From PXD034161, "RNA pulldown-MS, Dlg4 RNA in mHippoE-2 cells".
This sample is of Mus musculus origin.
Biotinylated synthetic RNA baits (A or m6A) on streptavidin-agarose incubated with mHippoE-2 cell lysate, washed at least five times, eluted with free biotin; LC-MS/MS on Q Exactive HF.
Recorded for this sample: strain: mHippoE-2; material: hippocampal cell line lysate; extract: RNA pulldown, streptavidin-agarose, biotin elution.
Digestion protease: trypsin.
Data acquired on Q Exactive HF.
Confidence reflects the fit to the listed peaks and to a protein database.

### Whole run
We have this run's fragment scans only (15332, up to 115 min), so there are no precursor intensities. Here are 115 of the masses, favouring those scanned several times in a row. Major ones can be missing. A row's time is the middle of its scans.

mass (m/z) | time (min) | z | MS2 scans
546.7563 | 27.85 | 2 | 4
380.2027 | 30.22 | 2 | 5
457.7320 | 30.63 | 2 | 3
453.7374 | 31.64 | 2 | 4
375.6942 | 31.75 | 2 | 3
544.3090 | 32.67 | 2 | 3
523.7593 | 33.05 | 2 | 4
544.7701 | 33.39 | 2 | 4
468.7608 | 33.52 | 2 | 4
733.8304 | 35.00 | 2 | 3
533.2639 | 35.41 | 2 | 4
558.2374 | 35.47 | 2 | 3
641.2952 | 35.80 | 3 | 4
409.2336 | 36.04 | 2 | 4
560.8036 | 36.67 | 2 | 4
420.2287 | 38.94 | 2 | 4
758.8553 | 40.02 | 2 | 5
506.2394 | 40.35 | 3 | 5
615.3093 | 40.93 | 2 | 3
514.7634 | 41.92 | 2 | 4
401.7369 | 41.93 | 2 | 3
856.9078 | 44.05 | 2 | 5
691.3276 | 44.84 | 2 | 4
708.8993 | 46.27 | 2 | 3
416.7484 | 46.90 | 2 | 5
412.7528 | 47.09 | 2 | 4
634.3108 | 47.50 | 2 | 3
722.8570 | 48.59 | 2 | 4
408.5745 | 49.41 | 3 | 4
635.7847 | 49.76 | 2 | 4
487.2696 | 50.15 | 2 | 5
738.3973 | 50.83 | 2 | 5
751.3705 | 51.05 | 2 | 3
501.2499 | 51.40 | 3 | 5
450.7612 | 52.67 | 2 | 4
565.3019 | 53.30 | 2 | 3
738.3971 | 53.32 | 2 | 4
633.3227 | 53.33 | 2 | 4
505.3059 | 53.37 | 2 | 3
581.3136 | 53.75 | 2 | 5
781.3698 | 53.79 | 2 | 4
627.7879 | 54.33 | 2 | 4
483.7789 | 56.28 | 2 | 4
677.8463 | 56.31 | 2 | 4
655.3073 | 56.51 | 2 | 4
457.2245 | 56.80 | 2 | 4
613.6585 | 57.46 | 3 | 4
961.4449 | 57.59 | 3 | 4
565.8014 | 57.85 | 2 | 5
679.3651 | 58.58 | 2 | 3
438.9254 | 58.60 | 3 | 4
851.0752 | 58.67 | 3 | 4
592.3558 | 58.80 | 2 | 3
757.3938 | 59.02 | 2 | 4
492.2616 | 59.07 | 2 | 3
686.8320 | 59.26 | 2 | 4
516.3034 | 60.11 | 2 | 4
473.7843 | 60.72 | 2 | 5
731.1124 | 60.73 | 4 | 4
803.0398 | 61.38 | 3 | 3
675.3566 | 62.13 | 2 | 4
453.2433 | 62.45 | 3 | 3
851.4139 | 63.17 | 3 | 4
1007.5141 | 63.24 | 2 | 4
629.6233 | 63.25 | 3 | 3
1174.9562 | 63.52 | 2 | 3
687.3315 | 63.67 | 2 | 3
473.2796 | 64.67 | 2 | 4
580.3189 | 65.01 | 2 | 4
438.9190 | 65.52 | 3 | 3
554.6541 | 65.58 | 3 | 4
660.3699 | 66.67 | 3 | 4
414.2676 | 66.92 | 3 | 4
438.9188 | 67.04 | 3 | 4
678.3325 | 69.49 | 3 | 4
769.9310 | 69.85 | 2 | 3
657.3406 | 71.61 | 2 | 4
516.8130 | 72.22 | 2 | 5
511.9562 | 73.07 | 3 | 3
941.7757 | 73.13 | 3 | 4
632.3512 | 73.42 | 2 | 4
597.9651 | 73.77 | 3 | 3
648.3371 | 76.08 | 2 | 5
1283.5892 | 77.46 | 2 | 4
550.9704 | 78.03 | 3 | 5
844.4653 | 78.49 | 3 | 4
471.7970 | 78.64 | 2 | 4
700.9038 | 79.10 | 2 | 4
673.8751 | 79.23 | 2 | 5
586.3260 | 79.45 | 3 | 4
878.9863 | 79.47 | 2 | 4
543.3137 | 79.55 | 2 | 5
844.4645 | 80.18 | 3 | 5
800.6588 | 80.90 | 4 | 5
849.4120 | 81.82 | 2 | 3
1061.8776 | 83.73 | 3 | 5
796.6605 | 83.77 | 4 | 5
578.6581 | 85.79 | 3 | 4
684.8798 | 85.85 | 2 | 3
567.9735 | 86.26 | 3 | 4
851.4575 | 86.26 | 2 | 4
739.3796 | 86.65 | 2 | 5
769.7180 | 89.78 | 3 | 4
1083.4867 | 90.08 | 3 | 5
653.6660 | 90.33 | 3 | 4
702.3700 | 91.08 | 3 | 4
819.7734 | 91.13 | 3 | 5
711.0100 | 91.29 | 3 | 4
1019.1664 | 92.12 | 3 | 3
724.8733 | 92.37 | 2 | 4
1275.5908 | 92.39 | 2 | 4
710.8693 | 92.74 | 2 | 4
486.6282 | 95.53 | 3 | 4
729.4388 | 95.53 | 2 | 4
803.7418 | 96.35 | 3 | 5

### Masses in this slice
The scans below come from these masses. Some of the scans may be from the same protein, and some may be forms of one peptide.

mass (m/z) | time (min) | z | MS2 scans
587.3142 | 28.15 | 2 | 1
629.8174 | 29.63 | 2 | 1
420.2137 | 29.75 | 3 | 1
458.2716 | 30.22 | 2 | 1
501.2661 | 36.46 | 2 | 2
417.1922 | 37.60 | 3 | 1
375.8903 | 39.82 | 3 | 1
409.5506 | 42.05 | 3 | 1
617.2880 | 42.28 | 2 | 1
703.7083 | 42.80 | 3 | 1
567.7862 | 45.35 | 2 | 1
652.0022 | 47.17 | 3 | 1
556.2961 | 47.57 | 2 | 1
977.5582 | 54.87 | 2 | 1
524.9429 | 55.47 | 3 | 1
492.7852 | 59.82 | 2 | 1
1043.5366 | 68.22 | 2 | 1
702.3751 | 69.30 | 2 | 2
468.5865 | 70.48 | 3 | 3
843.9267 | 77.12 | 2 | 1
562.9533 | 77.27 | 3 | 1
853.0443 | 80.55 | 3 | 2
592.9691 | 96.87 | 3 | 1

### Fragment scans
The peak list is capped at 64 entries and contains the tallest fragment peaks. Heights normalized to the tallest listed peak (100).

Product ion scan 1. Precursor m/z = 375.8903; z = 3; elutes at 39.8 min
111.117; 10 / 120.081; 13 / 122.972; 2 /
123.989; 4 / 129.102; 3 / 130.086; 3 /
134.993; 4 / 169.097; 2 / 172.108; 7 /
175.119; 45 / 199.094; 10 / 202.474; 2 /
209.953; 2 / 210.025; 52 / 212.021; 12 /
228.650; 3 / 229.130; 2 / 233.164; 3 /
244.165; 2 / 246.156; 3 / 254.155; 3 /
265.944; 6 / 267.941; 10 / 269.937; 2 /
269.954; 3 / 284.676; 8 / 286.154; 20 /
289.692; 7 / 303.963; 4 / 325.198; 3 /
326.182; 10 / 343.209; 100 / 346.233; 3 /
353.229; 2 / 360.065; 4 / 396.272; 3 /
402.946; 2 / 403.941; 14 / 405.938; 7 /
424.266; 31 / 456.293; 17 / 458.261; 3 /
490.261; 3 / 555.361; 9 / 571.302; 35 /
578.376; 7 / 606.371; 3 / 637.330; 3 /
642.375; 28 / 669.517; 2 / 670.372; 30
Annotation: 169.097 [internal PA] | 172.108 [y3²⁺] | 175.119 [y1] | 228.650 [y4²⁺] | 229.130 [y2-NH3] | 246.156 [y2] | 286.154 [b5²⁺] | 325.198 [y3-H2O] | 326.182 [y3-NH3] | 343.209 [y3] | 353.229 [b3] | 396.272 [a4] | 424.266 [b4] | 456.293 [y4] | 555.361 [y5] | 571.302 [b5] | 606.371 [b6-CH4SO] | 642.375 [a6] | 670.372 [b6]
Hits:
- RPVAM[+15.9949]VIPAR (confidence 99%)

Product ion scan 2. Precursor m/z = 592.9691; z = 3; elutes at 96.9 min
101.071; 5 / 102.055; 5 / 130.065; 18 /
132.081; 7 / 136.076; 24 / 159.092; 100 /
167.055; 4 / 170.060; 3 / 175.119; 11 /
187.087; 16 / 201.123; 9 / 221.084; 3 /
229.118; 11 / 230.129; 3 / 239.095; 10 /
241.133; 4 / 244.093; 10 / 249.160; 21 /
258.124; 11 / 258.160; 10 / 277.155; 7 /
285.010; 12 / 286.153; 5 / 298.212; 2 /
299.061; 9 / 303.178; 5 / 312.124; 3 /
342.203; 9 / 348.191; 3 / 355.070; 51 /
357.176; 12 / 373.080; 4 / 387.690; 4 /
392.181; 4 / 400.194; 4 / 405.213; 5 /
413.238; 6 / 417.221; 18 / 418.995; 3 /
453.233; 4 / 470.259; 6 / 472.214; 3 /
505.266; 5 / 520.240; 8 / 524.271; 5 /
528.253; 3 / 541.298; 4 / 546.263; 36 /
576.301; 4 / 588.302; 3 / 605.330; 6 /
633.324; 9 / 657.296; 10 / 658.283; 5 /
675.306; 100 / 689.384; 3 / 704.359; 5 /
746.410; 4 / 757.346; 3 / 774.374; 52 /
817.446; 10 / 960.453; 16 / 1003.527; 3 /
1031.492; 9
Annotation: 101.071 [Q immonium] | 102.055 [E immonium] | 136.076 [Y immonium] | 159.092 [W immonium] | 175.119 [y1] | 201.123 [internal DL-CO] | 229.118 [internal DL] | 230.129 [internal AW-CO] | 244.093 [internal QD] | 249.160 [a2] | 258.124 [internal AW] | 277.155 [b2] | 286.153 [y2-NH3] | 298.212 [internal LLA] | 303.178 [y2] | 342.203 [internal DLL] | 357.176 [internal LQD] | 387.690 [y6²⁺] | 400.194 [y3-NH3] | 405.213 [b3] | 413.238 [internal DLLA] | 417.221 [y3] | 470.259 [internal LQDL] | 472.214 [y7-NH3²⁺] | 520.240 [b4] | 528.253 [y4-H2O] | 546.263 [y4] | 605.330 [a5] | 633.324 [b5] | 657.296 [y5-H2O] | 658.283 [y5-NH3] | 675.306 [y5] | 746.410 [b6] | 757.346 [y6-NH3] | 774.374 [y6] | 817.446 [b7] | 960.453 [y7] | 1003.527 [b8] | 1031.492 [y8]
Hits:
- YLQDLLAWVEENQR (confidence 99%)

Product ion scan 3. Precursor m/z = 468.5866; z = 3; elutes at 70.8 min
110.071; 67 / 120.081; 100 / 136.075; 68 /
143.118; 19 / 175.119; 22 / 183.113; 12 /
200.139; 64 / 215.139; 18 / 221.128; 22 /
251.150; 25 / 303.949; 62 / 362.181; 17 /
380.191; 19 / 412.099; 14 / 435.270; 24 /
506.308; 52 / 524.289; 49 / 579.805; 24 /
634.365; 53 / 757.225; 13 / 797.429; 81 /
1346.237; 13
Annotation: 110.071 [H immonium] | 120.081 [F immonium] | 136.075 [Y immonium] | 175.119 [y1] | 200.139 [a2] | 251.150 [internal LH] | 362.181 [internal ELH-H2O] | 380.191 [internal ELH] | 435.270 [y3] | 506.308 [y4] | 524.289 [y8²⁺] | 579.805 [y9-H2O²⁺] | 634.365 [y5] | 797.429 [y6]
Hits:
- NLELHYQAFLR (confidence 99%)

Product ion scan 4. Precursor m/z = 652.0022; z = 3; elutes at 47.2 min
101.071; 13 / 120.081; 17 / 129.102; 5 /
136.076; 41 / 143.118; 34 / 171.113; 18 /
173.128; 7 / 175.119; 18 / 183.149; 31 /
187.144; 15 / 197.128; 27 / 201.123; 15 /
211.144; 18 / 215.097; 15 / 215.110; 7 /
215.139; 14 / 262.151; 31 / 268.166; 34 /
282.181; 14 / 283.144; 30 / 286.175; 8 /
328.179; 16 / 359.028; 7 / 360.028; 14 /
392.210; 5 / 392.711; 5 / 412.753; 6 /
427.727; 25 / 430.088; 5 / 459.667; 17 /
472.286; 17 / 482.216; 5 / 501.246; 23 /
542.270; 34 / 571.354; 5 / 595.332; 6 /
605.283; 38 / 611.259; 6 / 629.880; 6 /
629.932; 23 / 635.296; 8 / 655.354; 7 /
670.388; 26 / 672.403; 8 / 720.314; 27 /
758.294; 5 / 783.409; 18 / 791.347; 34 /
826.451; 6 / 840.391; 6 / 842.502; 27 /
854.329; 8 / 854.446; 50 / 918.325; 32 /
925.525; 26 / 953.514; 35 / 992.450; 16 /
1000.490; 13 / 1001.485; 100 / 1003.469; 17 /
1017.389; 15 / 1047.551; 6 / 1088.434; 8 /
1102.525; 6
Annotation: 101.071 [Q immonium] | 175.119 [y1] | 268.166 [internal AVP] | 282.181 [internal PIA] | 328.179 [b5²⁺] | 392.210 [b6²⁺] | 392.711 [b6²⁺ iso1] | 427.727 [b7²⁺] | 501.246 [y9²⁺] | 542.270 [b4] | 605.283 [y5] | 655.354 [b5] | 720.314 [y6] | 783.409 [b6] | 791.347 [y7] | 826.451 [a7] | 854.446 [b7] | 925.525 [a8] | 953.514 [b8] | 1001.485 [y9]
Hits:
- RQEQIQAVPIAN[+0.9840]C[+57.0215]QAAR (confidence 99%)

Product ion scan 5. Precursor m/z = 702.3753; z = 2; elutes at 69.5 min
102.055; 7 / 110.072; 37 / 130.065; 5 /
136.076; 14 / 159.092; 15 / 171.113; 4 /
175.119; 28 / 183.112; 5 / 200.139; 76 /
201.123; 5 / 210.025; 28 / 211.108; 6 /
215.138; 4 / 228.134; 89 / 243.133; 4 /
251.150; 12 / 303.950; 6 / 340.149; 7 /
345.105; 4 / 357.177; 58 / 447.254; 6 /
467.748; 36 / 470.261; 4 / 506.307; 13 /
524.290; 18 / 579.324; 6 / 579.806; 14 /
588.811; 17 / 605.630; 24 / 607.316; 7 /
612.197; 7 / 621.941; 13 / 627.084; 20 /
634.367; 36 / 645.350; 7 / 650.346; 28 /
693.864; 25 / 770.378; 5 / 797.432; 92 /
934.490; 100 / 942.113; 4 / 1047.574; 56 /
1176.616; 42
The same neutral mass as scan 3, at another charge. The peaks in common include that scan's y1, y4, y5, y6 and y8²⁺.
Annotation: 102.055 [E immonium] | 110.072 [H immonium] | 136.076 [Y immonium] | 175.119 [y1] | 200.139 [a2] | 211.108 [b2-NH3] | 215.138 [internal LE-CO] | 228.134 [b2] | 243.133 [internal LE] | 251.150 [internal LH] | 340.149 [b3-NH3] | 357.177 [b3] | 467.748 [y7²⁺] | 470.261 [b4] | 506.307 [y4] | 524.290 [y8²⁺] | 579.324 [a5] | 579.806 [y9-H2O²⁺] | 588.811 [y9²⁺] | 607.316 [b5] | 634.367 [y5] | 645.350 [y10²⁺] | 693.864 [precursor-NH3²⁺] | 770.378 [b6] | 797.432 [y6] | 934.490 [y7] | 1047.574 [y8] | 1176.616 [y9]
Hits:
- NLELHYQAFLR (confidence 99%)

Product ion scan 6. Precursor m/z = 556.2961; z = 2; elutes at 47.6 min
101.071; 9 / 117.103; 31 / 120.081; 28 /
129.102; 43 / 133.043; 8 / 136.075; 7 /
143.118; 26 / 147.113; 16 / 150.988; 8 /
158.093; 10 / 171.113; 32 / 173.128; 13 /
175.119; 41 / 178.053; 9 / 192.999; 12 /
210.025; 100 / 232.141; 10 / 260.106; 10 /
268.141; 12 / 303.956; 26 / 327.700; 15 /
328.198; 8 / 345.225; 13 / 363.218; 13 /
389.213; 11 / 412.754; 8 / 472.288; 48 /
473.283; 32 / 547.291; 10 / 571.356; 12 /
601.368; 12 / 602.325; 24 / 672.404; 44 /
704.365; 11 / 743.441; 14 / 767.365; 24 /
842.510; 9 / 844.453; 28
Annotation: 101.071 [Q immonium] | 158.093 [y1-NH3] | 175.119 [y1] | 232.141 [y2] | 268.141 [b2] | 328.198 [y3-NH3] | 345.225 [y3] | 473.283 [y4] | 547.291 [precursor-H2O²⁺] | 602.325 [y5] | 767.365 [b6] | 844.453 [y7]
Hits:
- [-17.0265]-QRELEQLGR (confidence 99%)

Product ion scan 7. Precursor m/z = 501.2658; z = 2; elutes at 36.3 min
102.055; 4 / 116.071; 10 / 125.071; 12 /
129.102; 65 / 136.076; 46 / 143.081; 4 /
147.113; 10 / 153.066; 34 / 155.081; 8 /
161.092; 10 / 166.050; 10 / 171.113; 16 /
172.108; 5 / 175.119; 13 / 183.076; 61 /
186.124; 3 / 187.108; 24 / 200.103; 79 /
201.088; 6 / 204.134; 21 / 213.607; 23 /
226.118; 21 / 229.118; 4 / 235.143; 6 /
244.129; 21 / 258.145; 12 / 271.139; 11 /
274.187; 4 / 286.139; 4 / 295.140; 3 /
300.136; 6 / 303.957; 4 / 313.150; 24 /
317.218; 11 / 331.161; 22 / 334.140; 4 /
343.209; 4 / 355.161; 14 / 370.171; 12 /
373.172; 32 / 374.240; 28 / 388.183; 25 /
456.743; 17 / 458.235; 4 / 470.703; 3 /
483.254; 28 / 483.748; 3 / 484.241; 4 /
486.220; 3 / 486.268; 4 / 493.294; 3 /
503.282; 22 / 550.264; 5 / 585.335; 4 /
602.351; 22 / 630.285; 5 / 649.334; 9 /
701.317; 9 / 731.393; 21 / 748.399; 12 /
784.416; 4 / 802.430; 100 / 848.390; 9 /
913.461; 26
Annotation: 102.055 [E immonium] | 129.102 [y1-H2O] | 147.113 [y1] | 171.113 [internal GL] | 172.108 [a2] | 183.076 [b2-NH3] | 186.124 [y2-H2O] | 187.108 [y2-NH3] | 200.103 [b2] | 201.088 [internal AE] | 204.134 [y2] | 229.118 [internal EV] | 271.139 [b3] | 286.139 [internal VEG] | 317.218 [y3] | 374.240 [y4] | 456.743 [y9-H2O²⁺] | 503.282 [y5] | 602.351 [y6] | 731.393 [y7] | 784.416 [y8-H2O] | 802.430 [y8] | 913.461 [y9-NH3]
Hits:
- AQAEVEGLGK (confidence 99%)

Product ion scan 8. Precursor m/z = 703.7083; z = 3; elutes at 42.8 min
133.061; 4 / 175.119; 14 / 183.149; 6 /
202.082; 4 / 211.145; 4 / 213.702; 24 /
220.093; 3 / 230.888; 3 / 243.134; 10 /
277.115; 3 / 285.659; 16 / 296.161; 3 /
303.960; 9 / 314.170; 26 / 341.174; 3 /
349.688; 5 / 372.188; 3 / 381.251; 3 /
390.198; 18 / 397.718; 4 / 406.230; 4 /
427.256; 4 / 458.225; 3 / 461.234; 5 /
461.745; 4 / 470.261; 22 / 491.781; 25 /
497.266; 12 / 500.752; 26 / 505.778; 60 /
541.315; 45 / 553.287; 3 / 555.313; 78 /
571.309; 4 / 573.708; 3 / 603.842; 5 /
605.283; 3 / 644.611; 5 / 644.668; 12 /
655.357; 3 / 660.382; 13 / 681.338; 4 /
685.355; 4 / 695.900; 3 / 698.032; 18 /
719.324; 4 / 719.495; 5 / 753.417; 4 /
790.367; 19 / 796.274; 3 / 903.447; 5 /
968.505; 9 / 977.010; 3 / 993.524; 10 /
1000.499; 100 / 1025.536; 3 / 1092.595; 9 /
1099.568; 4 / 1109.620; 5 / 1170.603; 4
Annotation: 175.119 [y1] | 183.149 [internal PI-CO] | 211.145 [internal PI] | 285.659 [b4²⁺] | 341.174 [b5-NH3²⁺] | 349.688 [b5²⁺] | 381.251 [internal AVPI] | 397.718 [b6-NH3²⁺] | 406.230 [b6²⁺] | 461.745 [b7-NH3²⁺] | 470.261 [b7²⁺] | 497.266 [b8-NH3²⁺] | 500.752 [y9²⁺] | 505.778 [b8²⁺] | 553.287 [b4-NH3] | 555.313 [b9²⁺] | 603.842 [b10²⁺] | 605.283 [y5] | 660.382 [b11²⁺] | 681.338 [b5-NH3] | 695.900 [b12²⁺] | 698.032 [precursor-NH3³⁺] | 719.324 [y6] | 790.367 [y7] | 903.447 [y8] | 977.010 [y17²⁺] | 993.524 [b8-NH3] | 1000.499 [y9] | 1092.595 [b9-NH3] | 1099.568 [y10] | 1109.620 [b9] | 1170.603 [y11]
Hits:
- RRQEQIQAVPIANC[+57.0215]QAAR (confidence 99%)

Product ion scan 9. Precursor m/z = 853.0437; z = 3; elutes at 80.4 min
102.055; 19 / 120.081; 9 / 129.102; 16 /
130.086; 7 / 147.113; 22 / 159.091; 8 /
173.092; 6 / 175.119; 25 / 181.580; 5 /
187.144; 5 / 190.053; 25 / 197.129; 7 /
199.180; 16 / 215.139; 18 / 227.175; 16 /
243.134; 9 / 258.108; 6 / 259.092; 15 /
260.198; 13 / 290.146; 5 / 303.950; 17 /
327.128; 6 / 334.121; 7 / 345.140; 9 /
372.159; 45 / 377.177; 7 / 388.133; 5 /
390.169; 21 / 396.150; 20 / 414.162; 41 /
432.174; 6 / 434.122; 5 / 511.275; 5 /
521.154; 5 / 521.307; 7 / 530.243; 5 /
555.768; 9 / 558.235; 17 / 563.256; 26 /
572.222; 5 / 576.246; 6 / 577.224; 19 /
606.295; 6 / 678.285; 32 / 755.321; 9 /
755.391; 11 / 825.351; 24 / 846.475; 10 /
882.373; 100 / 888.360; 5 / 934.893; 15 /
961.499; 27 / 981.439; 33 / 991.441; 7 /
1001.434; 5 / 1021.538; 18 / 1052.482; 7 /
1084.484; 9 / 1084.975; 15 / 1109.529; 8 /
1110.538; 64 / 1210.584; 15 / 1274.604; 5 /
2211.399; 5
Annotation: 102.055 [a1] | 120.081 [F immonium] | 159.091 [W immonium] | 175.119 [y1] | 215.139 [a2] | 243.134 [b2] | 259.092 [internal EE] | 290.146 [y2] | 334.121 [internal M[+15.9949]W] | 372.159 [b3-H2O] | 377.177 [y3] | 388.133 [internal EEE] | 390.169 [b3] | 558.235 [b4-H2O] | 563.256 [y4] | 576.246 [b4] | 678.285 [y5] | 825.351 [y6] | 882.373 [y7] | 934.893 [y15²⁺] | 981.439 [y8] | 991.441 [y16²⁺] | 1084.484 [y17²⁺]
Hits:
- ELM[+15.9949]WLNEKEEEEVGFDWSDR (confidence 99%)

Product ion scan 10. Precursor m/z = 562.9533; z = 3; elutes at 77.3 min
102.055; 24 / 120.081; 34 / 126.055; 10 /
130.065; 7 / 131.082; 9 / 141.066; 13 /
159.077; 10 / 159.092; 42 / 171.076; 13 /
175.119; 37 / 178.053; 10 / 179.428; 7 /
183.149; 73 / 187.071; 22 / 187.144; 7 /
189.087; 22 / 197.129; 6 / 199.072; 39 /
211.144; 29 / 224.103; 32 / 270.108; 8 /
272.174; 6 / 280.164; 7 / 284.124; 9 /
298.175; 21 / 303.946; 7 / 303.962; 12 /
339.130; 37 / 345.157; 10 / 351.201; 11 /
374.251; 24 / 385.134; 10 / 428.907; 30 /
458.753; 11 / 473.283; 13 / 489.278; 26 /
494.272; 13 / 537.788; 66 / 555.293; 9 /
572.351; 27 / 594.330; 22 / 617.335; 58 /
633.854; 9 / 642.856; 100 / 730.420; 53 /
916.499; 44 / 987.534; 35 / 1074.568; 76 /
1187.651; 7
Annotation: 102.055 [a1] | 131.082 [internal SA-CO] | 141.066 [internal SA-H2O] | 159.077 [internal SA] | 159.092 [W immonium] | 175.119 [y1] | 183.149 [internal PL-CO] | 187.071 [internal AD] | 189.087 [a2] | 199.072 [b2-H2O] | 211.144 [internal PL] | 270.108 [b3-H2O] | 280.164 [internal PLS-H2O] | 284.124 [internal ADP] | 298.175 [internal PLS] | 345.157 [internal SAW] | 374.251 [y3] | 385.134 [b4-H2O] | 458.753 [y7²⁺] | 489.278 [y4] | 494.272 [y8²⁺] | 537.788 [y9²⁺] | 555.293 [internal PLSAW] | 594.330 [y10²⁺] | 617.335 [y5] | 633.854 [y11-H2O²⁺] | 642.856 [y11²⁺] | 730.420 [y6] | 916.499 [y7] | 987.534 [y8] | 1074.568 [y9] | 1187.651 [y10]
Hits:
- ESADPLSAWLQDAKR (confidence 99%)

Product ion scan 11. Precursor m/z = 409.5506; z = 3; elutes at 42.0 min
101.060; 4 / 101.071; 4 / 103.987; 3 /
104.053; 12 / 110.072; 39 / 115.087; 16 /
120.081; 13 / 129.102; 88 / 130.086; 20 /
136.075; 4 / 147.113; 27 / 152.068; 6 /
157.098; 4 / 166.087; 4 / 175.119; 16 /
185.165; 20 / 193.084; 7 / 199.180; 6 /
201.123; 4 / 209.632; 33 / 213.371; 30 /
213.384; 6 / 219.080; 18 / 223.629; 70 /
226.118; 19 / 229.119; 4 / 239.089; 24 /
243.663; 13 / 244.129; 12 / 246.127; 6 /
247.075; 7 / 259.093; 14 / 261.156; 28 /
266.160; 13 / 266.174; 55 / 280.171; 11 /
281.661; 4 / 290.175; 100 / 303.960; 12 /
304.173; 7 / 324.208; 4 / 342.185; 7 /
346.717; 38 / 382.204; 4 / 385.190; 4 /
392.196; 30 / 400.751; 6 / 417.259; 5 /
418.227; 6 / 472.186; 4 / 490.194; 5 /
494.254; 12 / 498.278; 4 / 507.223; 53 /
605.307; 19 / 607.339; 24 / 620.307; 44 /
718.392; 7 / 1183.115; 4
Annotation: 104.053 [M immonium] | 110.072 [H immonium] | 129.102 [y1-H2O] | 130.086 [y1-NH3] | 147.113 [y1] | 244.129 [y2-NH3] | 261.156 [y2] | 266.160 [b2] | 304.173 [b5²⁺] | 342.185 [internal PML] | 392.196 [y3] | 418.227 [b7²⁺] | 490.194 [y4-NH3] | 494.254 [b4] | 507.223 [y4] | 607.339 [b5] | 620.307 [y5]
Hits:
- HKPMLIDMNK (confidence 99%)

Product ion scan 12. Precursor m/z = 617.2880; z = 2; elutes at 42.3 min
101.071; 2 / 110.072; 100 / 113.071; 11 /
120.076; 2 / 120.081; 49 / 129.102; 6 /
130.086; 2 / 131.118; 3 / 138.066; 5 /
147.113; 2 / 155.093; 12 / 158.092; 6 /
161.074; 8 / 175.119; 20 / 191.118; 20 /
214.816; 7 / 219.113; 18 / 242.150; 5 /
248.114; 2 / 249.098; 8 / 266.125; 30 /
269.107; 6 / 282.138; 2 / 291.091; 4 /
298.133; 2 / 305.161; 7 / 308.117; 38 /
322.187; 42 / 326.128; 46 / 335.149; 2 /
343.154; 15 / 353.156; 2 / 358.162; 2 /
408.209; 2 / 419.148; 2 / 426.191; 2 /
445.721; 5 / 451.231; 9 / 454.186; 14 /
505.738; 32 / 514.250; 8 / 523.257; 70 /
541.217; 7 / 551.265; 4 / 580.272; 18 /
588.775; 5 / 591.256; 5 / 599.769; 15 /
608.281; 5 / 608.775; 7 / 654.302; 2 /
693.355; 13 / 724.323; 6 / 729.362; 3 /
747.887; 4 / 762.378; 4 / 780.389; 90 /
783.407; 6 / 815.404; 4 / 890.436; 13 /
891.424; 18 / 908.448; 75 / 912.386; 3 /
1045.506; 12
Annotation: 101.071 [Q immonium] | 110.072 [H immonium] | 120.081 [F immonium] | 158.092 [y1-NH3] | 161.074 [a2] | 175.119 [y1] | 266.125 [internal HQ] | 269.107 [internal MH] | 298.133 [a3] | 305.161 [y2-NH3] | 308.117 [b3-H2O] | 322.187 [y2] | 326.128 [b3] | 335.149 [internal HQS-H2O] | 353.156 [internal HQS] | 426.191 [a4] | 445.721 [y7-H2O²⁺] | 451.231 [y3] | 454.186 [b4] | 514.250 [y8-H2O²⁺] | 523.257 [y8²⁺] | 541.217 [b5] | 580.272 [y4] | 588.775 [y9²⁺] | 608.281 [precursor-H2O²⁺] | 608.775 [precursor-NH3²⁺] | 654.302 [b6] | 693.355 [y5] | 762.378 [y6-H2O] | 780.389 [y6] | 890.436 [y7-H2O] | 891.424 [y7-NH3] | 908.448 [y7] | 912.386 [b8] | 1045.506 [y8]
Hits:
- GMHQSIEEFR (confidence 99%)

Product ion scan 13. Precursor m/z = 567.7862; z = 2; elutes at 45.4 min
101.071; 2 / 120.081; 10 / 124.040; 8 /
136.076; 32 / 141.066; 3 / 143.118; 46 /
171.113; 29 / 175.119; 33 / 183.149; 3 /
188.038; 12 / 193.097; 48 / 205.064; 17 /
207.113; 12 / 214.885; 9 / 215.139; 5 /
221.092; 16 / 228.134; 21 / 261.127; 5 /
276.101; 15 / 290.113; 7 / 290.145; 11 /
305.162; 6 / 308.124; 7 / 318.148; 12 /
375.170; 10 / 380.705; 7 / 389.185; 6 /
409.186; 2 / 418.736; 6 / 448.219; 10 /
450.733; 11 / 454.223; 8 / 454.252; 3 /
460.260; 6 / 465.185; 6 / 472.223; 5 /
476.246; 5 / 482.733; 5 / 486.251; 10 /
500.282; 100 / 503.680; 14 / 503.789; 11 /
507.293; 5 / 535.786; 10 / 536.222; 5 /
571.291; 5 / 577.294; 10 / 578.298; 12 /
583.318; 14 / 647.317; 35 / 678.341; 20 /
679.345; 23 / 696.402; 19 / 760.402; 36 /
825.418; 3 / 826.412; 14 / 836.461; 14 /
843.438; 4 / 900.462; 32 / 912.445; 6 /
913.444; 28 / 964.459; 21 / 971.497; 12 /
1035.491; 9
Annotation: 143.118 [a2] | 171.113 [b2] | 175.119 [y1] | 228.134 [b3] | 276.101 [internal AGM[+15.9949]] | 290.145 [y2] | 318.148 [internal GM[+15.9949]L] | 375.170 [b4] | 380.705 [y6²⁺] | 389.185 [internal AGM[+15.9949]L] | 450.733 [y8-CH4SO²⁺] | 454.223 [y7²⁺] | 465.185 [internal GM[+15.9949]LM[+15.9949]] | 482.733 [y8²⁺] | 500.282 [y4] | 535.786 [precursor-CH4SO²⁺] | 571.291 [b6-CH4SO] | 583.318 [y5-CH4SO] | 647.317 [y5] | 696.402 [y6-CH4SO] | 760.402 [y6] | 843.438 [y7-CH4SO] | 900.462 [y8-CH4SO] | 964.459 [y8] | 971.497 [y9-CH4SO] | 1035.491 [y9]
Hits:
- VAGM[+15.9949]LM[+15.9949]PLDR (confidence 99%)
Likely also present: GYSFTTTAER [z=2] - 221.092 [b2] | 308.124 [b3] | 476.246 [y4] | 577.294 [y5] | 678.341 [y6] | 912.445 [y8]

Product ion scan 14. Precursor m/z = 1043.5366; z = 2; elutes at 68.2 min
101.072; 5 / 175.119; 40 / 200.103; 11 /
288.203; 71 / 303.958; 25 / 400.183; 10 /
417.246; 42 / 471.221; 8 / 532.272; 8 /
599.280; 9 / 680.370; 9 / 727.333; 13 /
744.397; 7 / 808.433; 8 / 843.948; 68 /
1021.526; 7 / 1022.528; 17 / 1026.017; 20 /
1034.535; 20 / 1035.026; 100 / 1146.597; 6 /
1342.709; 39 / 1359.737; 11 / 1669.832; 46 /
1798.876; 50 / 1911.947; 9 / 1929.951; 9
Annotation: 101.072 [Q immonium] | 175.119 [y1] | 200.103 [b2] | 288.203 [y2] | 400.183 [b4] | 417.246 [y3] | 471.221 [b5] | 532.272 [y4] | 599.280 [b6] | 680.370 [y11²⁺] | 727.333 [b7] | 744.397 [y12²⁺] | 808.433 [y13²⁺] | 843.948 [y14²⁺] | 1034.535 [precursor-H2O²⁺] | 1035.026 [precursor-NH3²⁺] | 1146.597 [y9-NH3] | 1342.709 [y11-NH3] | 1359.737 [y11] | 1669.832 [b15] | 1798.876 [b16] | 1911.947 [b17]
Hits:
- AQAEAQQPVFNTLRDELR (confidence 99%)

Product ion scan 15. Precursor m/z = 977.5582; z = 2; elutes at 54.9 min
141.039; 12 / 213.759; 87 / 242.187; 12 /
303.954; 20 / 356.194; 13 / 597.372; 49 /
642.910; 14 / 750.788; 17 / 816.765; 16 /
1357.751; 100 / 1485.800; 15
Annotation: 242.187 [b2] | 597.372 [b7] | 1357.751 [y12] | 1485.800 [y14]
Hits:
- LKAGVGAPVTQVTLQSTQR (confidence 60%)

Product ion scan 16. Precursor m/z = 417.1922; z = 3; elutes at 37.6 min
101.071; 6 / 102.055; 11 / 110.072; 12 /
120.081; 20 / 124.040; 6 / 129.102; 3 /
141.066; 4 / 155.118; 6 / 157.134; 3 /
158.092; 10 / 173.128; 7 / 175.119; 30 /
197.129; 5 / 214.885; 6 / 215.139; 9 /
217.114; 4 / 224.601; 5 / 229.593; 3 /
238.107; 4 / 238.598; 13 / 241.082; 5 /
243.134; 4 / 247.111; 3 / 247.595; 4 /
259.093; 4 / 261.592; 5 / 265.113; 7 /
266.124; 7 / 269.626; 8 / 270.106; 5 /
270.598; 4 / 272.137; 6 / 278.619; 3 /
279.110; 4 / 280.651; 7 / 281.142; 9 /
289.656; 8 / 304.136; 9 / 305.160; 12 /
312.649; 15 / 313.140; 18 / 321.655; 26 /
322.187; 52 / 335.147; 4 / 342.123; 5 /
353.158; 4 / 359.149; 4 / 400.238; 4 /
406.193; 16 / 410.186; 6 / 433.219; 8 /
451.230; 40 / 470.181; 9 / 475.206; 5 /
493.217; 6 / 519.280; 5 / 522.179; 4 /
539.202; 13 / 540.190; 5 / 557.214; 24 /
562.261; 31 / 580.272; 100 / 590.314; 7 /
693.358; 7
Compared with scan 12, the neutral mass is about 15.99 Da heavier. Recurring here: scan 12's y1, y2, y3, y4 and y5. Shifted by that mass: scan 12's b3 to 342.123, b4 to 470.181, b5 to 557.214.
Annotation: 101.071 [Q immonium] | 102.055 [E immonium] | 110.072 [H immonium] | 120.081 [F immonium] | 141.066 [b2-CH4SO] | 158.092 [y1-NH3] | 175.119 [y1] | 215.139 [internal IE-CO] | 217.114 [y3-H2O²⁺] | 241.082 [internal EE-H2O] | 243.134 [internal IE] | 259.093 [internal EE] | 266.124 [internal HQ] | 270.106 [b5-H2O²⁺] | 270.598 [b5-NH3²⁺] | 279.110 [b5²⁺] | 305.160 [y2-NH3] | 322.187 [y2] | 335.147 [internal HQS-H2O] | 342.123 [b3] | 353.158 [internal HQS] | 433.219 [y3-H2O] | 451.230 [y3] | 470.181 [b4] | 493.217 [b5-CH4SO] | 539.202 [b5-H2O] | 540.190 [b5-NH3] | 557.214 [b5] | 562.261 [y4-H2O] | 580.272 [y4] | 693.358 [y5]
Hits:
- GM[+15.9949]HQSIEEFR (confidence 99%)

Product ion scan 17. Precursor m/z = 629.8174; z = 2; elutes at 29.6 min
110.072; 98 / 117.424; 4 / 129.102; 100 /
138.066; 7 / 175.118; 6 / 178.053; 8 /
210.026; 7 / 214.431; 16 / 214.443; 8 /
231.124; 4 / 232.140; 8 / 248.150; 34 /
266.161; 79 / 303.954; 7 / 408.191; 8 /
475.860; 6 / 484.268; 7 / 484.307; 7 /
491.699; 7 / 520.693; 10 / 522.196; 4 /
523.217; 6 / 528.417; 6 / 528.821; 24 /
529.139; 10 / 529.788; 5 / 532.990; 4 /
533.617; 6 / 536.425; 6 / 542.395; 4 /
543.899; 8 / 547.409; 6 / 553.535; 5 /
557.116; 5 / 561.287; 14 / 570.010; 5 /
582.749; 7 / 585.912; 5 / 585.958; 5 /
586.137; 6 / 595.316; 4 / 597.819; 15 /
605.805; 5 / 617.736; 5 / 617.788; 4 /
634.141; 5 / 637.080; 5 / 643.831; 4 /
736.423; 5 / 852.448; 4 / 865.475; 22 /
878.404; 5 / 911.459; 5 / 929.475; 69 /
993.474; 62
Annotation: 110.072 [H immonium] | 129.102 [y1-H2O] | 248.150 [b2-H2O] | 266.161 [b2] | 408.191 [y3] | 523.217 [y4] | 561.287 [y9²⁺] | 597.819 [precursor-CH4SO²⁺] | 736.423 [b6] | 878.404 [y7-H2O] | 929.475 [y8-CH4SO] | 993.474 [y8]
Hits:
- HKPM[+15.9949]LIDM[+15.9949]NK (confidence 90%)

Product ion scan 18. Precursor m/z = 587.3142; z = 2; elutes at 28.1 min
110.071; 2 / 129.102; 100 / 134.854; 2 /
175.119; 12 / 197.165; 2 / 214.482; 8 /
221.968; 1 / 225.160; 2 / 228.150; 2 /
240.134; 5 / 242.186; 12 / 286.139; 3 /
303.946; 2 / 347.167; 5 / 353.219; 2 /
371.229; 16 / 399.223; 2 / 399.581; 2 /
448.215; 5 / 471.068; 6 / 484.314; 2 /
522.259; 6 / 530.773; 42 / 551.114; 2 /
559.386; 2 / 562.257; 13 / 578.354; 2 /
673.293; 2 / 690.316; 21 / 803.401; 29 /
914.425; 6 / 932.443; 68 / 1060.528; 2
Annotation: 175.119 [y1] | 225.160 [b2-NH3] | 242.186 [b2] | 347.167 [y3] | 353.219 [b3-H2O] | 371.229 [b3] | 448.215 [y4] | 484.314 [b4] | 522.259 [y9-NH3²⁺] | 530.773 [y9²⁺] | 562.257 [y5] | 673.293 [y6-NH3] | 690.316 [y6] | 803.401 [y7] | 914.425 [y8-H2O] | 932.443 [y8] | 1060.528 [y9]
Hits:
- IKEIQNTGDR (confidence 99%)

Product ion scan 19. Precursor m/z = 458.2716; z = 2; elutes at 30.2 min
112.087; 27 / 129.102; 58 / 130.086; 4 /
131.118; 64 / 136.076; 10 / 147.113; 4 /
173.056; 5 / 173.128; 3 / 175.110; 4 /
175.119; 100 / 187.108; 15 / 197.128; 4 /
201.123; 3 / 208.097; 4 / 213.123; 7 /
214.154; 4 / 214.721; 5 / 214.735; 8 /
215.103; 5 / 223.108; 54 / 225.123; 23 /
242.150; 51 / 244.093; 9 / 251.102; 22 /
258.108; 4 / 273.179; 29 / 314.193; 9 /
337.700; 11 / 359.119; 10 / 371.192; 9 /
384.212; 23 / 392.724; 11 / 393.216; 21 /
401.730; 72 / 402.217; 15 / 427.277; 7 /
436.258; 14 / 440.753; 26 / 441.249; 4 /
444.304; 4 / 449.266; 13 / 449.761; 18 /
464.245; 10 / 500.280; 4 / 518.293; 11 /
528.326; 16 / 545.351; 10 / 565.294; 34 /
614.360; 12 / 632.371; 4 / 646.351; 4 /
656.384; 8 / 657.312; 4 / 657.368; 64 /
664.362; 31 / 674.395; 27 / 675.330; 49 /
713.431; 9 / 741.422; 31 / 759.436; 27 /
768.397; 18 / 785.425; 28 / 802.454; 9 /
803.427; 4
Annotation: 112.087 [R-NH3 immonium] | 175.119 [y1] | 214.154 [a2] | 225.123 [b2-NH3] | 242.150 [b2] | 258.108 [internal QE] | 273.179 [y4²⁺] | 314.193 [y2-NH3] | 337.700 [y5²⁺] | 371.192 [b3] | 392.724 [y6-H2O²⁺] | 393.216 [y6-NH3²⁺] | 401.730 [y6²⁺] | 427.277 [y3-NH3] | 444.304 [y3] | 449.266 [precursor-H2O²⁺] | 449.761 [precursor-NH3²⁺] | 500.280 [internal ETLR] | 528.326 [y4-NH3] | 545.351 [y4] | 656.384 [y5-H2O] | 657.368 [y5-NH3] | 674.395 [y5] | 713.431 [a6] | 741.422 [b6] | 785.425 [y6-NH3] | 802.454 [y6]
Hits:
- LQETLRR (confidence 98%)

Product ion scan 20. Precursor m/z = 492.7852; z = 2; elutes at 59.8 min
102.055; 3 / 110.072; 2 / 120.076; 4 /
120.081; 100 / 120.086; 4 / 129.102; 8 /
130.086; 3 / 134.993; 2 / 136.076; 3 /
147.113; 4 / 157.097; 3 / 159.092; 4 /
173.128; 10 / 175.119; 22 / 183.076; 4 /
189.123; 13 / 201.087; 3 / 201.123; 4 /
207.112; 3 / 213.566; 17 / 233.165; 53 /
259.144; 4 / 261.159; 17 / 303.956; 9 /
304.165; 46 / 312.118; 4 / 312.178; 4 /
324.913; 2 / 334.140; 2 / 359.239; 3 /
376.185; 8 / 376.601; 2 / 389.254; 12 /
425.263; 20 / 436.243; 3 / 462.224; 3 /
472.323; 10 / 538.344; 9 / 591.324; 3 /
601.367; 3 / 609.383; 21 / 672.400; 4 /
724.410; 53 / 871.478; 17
Annotation: 110.072 [H immonium] | 120.081 [F immonium] | 175.119 [y1] | 233.165 [a2] | 261.159 [b2] | 312.178 [y2] | 334.140 [internal FN[+0.9840]A] | 376.185 [b3] | 425.263 [y3] | 436.243 [y7²⁺] | 538.344 [y4] | 609.383 [y5] | 724.410 [y6] | 871.478 [y7]
Hits:
- LFN[+0.9840]AIIHR (confidence 99%)

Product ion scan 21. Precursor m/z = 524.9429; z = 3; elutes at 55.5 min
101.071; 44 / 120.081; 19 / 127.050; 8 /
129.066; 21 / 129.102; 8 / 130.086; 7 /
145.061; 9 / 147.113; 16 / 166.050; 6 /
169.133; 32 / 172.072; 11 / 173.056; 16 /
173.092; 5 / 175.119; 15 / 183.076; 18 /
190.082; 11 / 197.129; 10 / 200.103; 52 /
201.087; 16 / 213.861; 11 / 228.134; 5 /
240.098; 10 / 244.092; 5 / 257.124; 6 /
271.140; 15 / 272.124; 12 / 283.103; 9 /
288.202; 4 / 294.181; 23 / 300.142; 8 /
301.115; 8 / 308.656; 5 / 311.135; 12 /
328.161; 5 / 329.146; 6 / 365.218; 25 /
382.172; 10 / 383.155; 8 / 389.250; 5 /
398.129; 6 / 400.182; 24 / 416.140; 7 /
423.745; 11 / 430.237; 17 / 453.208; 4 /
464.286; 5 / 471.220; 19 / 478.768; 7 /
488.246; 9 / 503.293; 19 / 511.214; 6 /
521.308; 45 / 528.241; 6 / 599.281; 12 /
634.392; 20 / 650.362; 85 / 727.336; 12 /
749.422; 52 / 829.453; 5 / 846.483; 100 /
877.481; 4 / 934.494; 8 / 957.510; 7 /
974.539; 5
Compared with scan 14, this peptide measures about 513.25 Da lighter. Shared peaks include scan 14's b2, b4, b5, b6, b7, y1 and y2. Moved by the same mass, divided by the ion's charge: that scan's y11 to 846.483 (y7 here), y11²⁺ to 423.745 (y7²⁺ here).
Annotation: 101.071 [Q immonium] | 120.081 [F immonium] | 169.133 [internal PV-CO] | 173.092 [internal AE-CO] | 175.119 [y1] | 183.076 [b2-NH3] | 197.129 [internal PV] | 200.103 [b2] | 201.087 [internal AE] | 257.124 [internal QQ] | 271.140 [b3] | 272.124 [internal AEA] | 288.202 [y2] | 311.135 [internal QAE-H2O] | 328.161 [internal AQQ] | 329.146 [internal QAE] | 382.172 [b4-H2O] | 383.155 [b4-NH3] | 389.250 [y3] | 400.182 [b4] | 423.745 [y7²⁺] | 453.208 [b5-H2O] | 471.220 [b5] | 478.768 [y8-H2O²⁺] | 503.293 [y4] | 599.281 [b6] | 650.362 [y5] | 727.336 [b7] | 829.453 [y7-NH3] | 846.483 [y7] | 957.510 [y8-NH3] | 974.539 [y8]
Hits:
- AQAEAQQPVFNTLR (confidence 99%)

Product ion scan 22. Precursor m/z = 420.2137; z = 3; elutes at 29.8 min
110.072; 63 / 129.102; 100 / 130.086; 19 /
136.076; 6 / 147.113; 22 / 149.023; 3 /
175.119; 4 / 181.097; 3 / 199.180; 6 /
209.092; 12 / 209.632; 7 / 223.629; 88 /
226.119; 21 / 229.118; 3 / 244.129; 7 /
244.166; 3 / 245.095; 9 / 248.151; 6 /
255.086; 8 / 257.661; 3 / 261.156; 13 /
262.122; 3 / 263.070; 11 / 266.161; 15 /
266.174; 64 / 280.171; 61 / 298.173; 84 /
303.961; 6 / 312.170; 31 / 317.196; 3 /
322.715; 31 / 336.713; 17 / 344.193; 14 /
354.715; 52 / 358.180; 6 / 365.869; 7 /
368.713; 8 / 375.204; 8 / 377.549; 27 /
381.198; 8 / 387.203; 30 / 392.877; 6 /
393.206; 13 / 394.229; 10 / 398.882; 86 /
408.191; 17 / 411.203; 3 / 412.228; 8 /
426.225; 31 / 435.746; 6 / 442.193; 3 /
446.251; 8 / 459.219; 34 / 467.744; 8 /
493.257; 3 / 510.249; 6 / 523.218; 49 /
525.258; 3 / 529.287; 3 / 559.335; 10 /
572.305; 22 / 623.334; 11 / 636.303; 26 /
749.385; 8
The same neutral mass as scan 17, at another charge and at about the same time. Recurring here: scan 17's b2, y3 and y4.
Annotation: 110.072 [H immonium] | 129.102 [y1-H2O] | 130.086 [y1-NH3] | 147.113 [y1] | 244.129 [y2-NH3] | 248.151 [b2-H2O] | 261.156 [y2] | 266.161 [b2] | 312.170 [b5²⁺] | 344.193 [y3-CH4SO] | 358.180 [internal PM[+15.9949]L] | 368.713 [b6²⁺] | 398.882 [precursor-CH4SO³⁺] | 408.191 [y3] | 426.225 [b7²⁺] | 446.251 [b4-CH4SO] | 459.219 [y4-CH4SO] | 510.249 [b4] | 523.218 [y4] | 559.335 [b5-CH4SO] | 572.305 [y5-CH4SO] | 623.334 [b5] | 636.303 [y5] | 749.385 [y6]
Hits:
- HKPM[+15.9949]LIDM[+15.9949]NK (confidence 99%)

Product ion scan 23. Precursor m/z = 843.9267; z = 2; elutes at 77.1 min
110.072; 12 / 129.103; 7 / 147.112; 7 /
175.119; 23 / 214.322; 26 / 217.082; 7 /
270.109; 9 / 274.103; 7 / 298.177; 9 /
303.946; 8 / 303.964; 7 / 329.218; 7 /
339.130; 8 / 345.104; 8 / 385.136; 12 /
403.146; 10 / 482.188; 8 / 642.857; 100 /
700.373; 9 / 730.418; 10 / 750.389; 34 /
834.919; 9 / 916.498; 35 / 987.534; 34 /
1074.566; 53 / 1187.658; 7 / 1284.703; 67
The same neutral mass as scan 10, at another charge and at about the same time. The peaks in common include scan 10's y1, y6, y7, y8, y9, y10 and y11²⁺.
Annotation: 175.119 [y1] | 217.082 [b2] | 270.109 [b3-H2O] | 274.103 [internal SAD] | 298.177 [internal PLS] | 385.136 [b4-H2O] | 403.146 [b4] | 482.188 [b5-H2O] | 642.857 [y11²⁺] | 700.373 [y12²⁺] | 730.418 [y6] | 834.919 [precursor-H2O²⁺] | 916.498 [y7] | 987.534 [y8] | 1074.566 [y9] | 1187.658 [y10] | 1284.703 [y11]
Hits:
- ESADPLSAWLQDAKR (confidence 99%)

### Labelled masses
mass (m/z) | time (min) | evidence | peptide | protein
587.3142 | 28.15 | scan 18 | IKEIQNTGDR | Plec
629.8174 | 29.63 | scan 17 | HKPM[+15.9949]LIDM[+15.9949]NK | Plec
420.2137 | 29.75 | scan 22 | HKPM[+15.9949]LIDM[+15.9949]NK | Plec
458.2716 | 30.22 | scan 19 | LQETLRR | Plec
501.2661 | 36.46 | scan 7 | AQAEVEGLGK | Plec
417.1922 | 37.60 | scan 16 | GM[+15.9949]HQSIEEFR | Plec
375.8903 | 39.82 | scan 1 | RPVAM[+15.9949]VIPAR | Plec
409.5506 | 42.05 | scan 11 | HKPMLIDMNK | Plec
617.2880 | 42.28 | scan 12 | GMHQSIEEFR | Plec
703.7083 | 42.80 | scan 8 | RRQEQIQAVPIANC[+57.0215]QAAR | Plec
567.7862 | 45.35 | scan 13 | VAGM[+15.9949]LM[+15.9949]PLDR | Plec
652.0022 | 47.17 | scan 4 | RQEQIQAVPIAN[+0.9840]C[+57.0215]QAAR | Plec
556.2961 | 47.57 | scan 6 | [-17.0265]-QRELEQLGR | Plec
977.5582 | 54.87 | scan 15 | LKAGVGAPVTQVTLQSTQR (uncertain) | Plec, if the peptide is right
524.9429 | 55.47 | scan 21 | AQAEAQQPVFNTLR | Plec
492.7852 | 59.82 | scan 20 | LFN[+0.9840]AIIHR | Plec
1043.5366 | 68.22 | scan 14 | AQAEAQQPVFNTLRDELR | Plec
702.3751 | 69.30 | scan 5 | NLELHYQAFLR | Plec
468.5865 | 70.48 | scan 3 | NLELHYQAFLR | Plec
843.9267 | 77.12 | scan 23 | ESADPLSAWLQDAKR | Plec
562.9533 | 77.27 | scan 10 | ESADPLSAWLQDAKR | Plec
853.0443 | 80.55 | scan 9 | ELM[+15.9949]WLNEKEEEEVGFDWSDR | Plec
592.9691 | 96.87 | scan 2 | YLQDLLAWVEENQR | Plec

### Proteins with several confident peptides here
- Scans 1, 2, 3, 4, 5, 6, 7, 8, 9, 10, 11, 12, 13, 14, 16, 17, 18, 19, 20, 21, 22 and 23: 17 peptides of Plectin (Plec, Q9QXS1). These scans cover residues 2-11, 102-111, 340-357, 669-682, 705-714, 773-792, 817-826, 886-892, 1073-1083, 1174-1183, 1282-1299, 1344-1352 and 1359-1390 of its 4691 residues. Scan 15 may belong here too.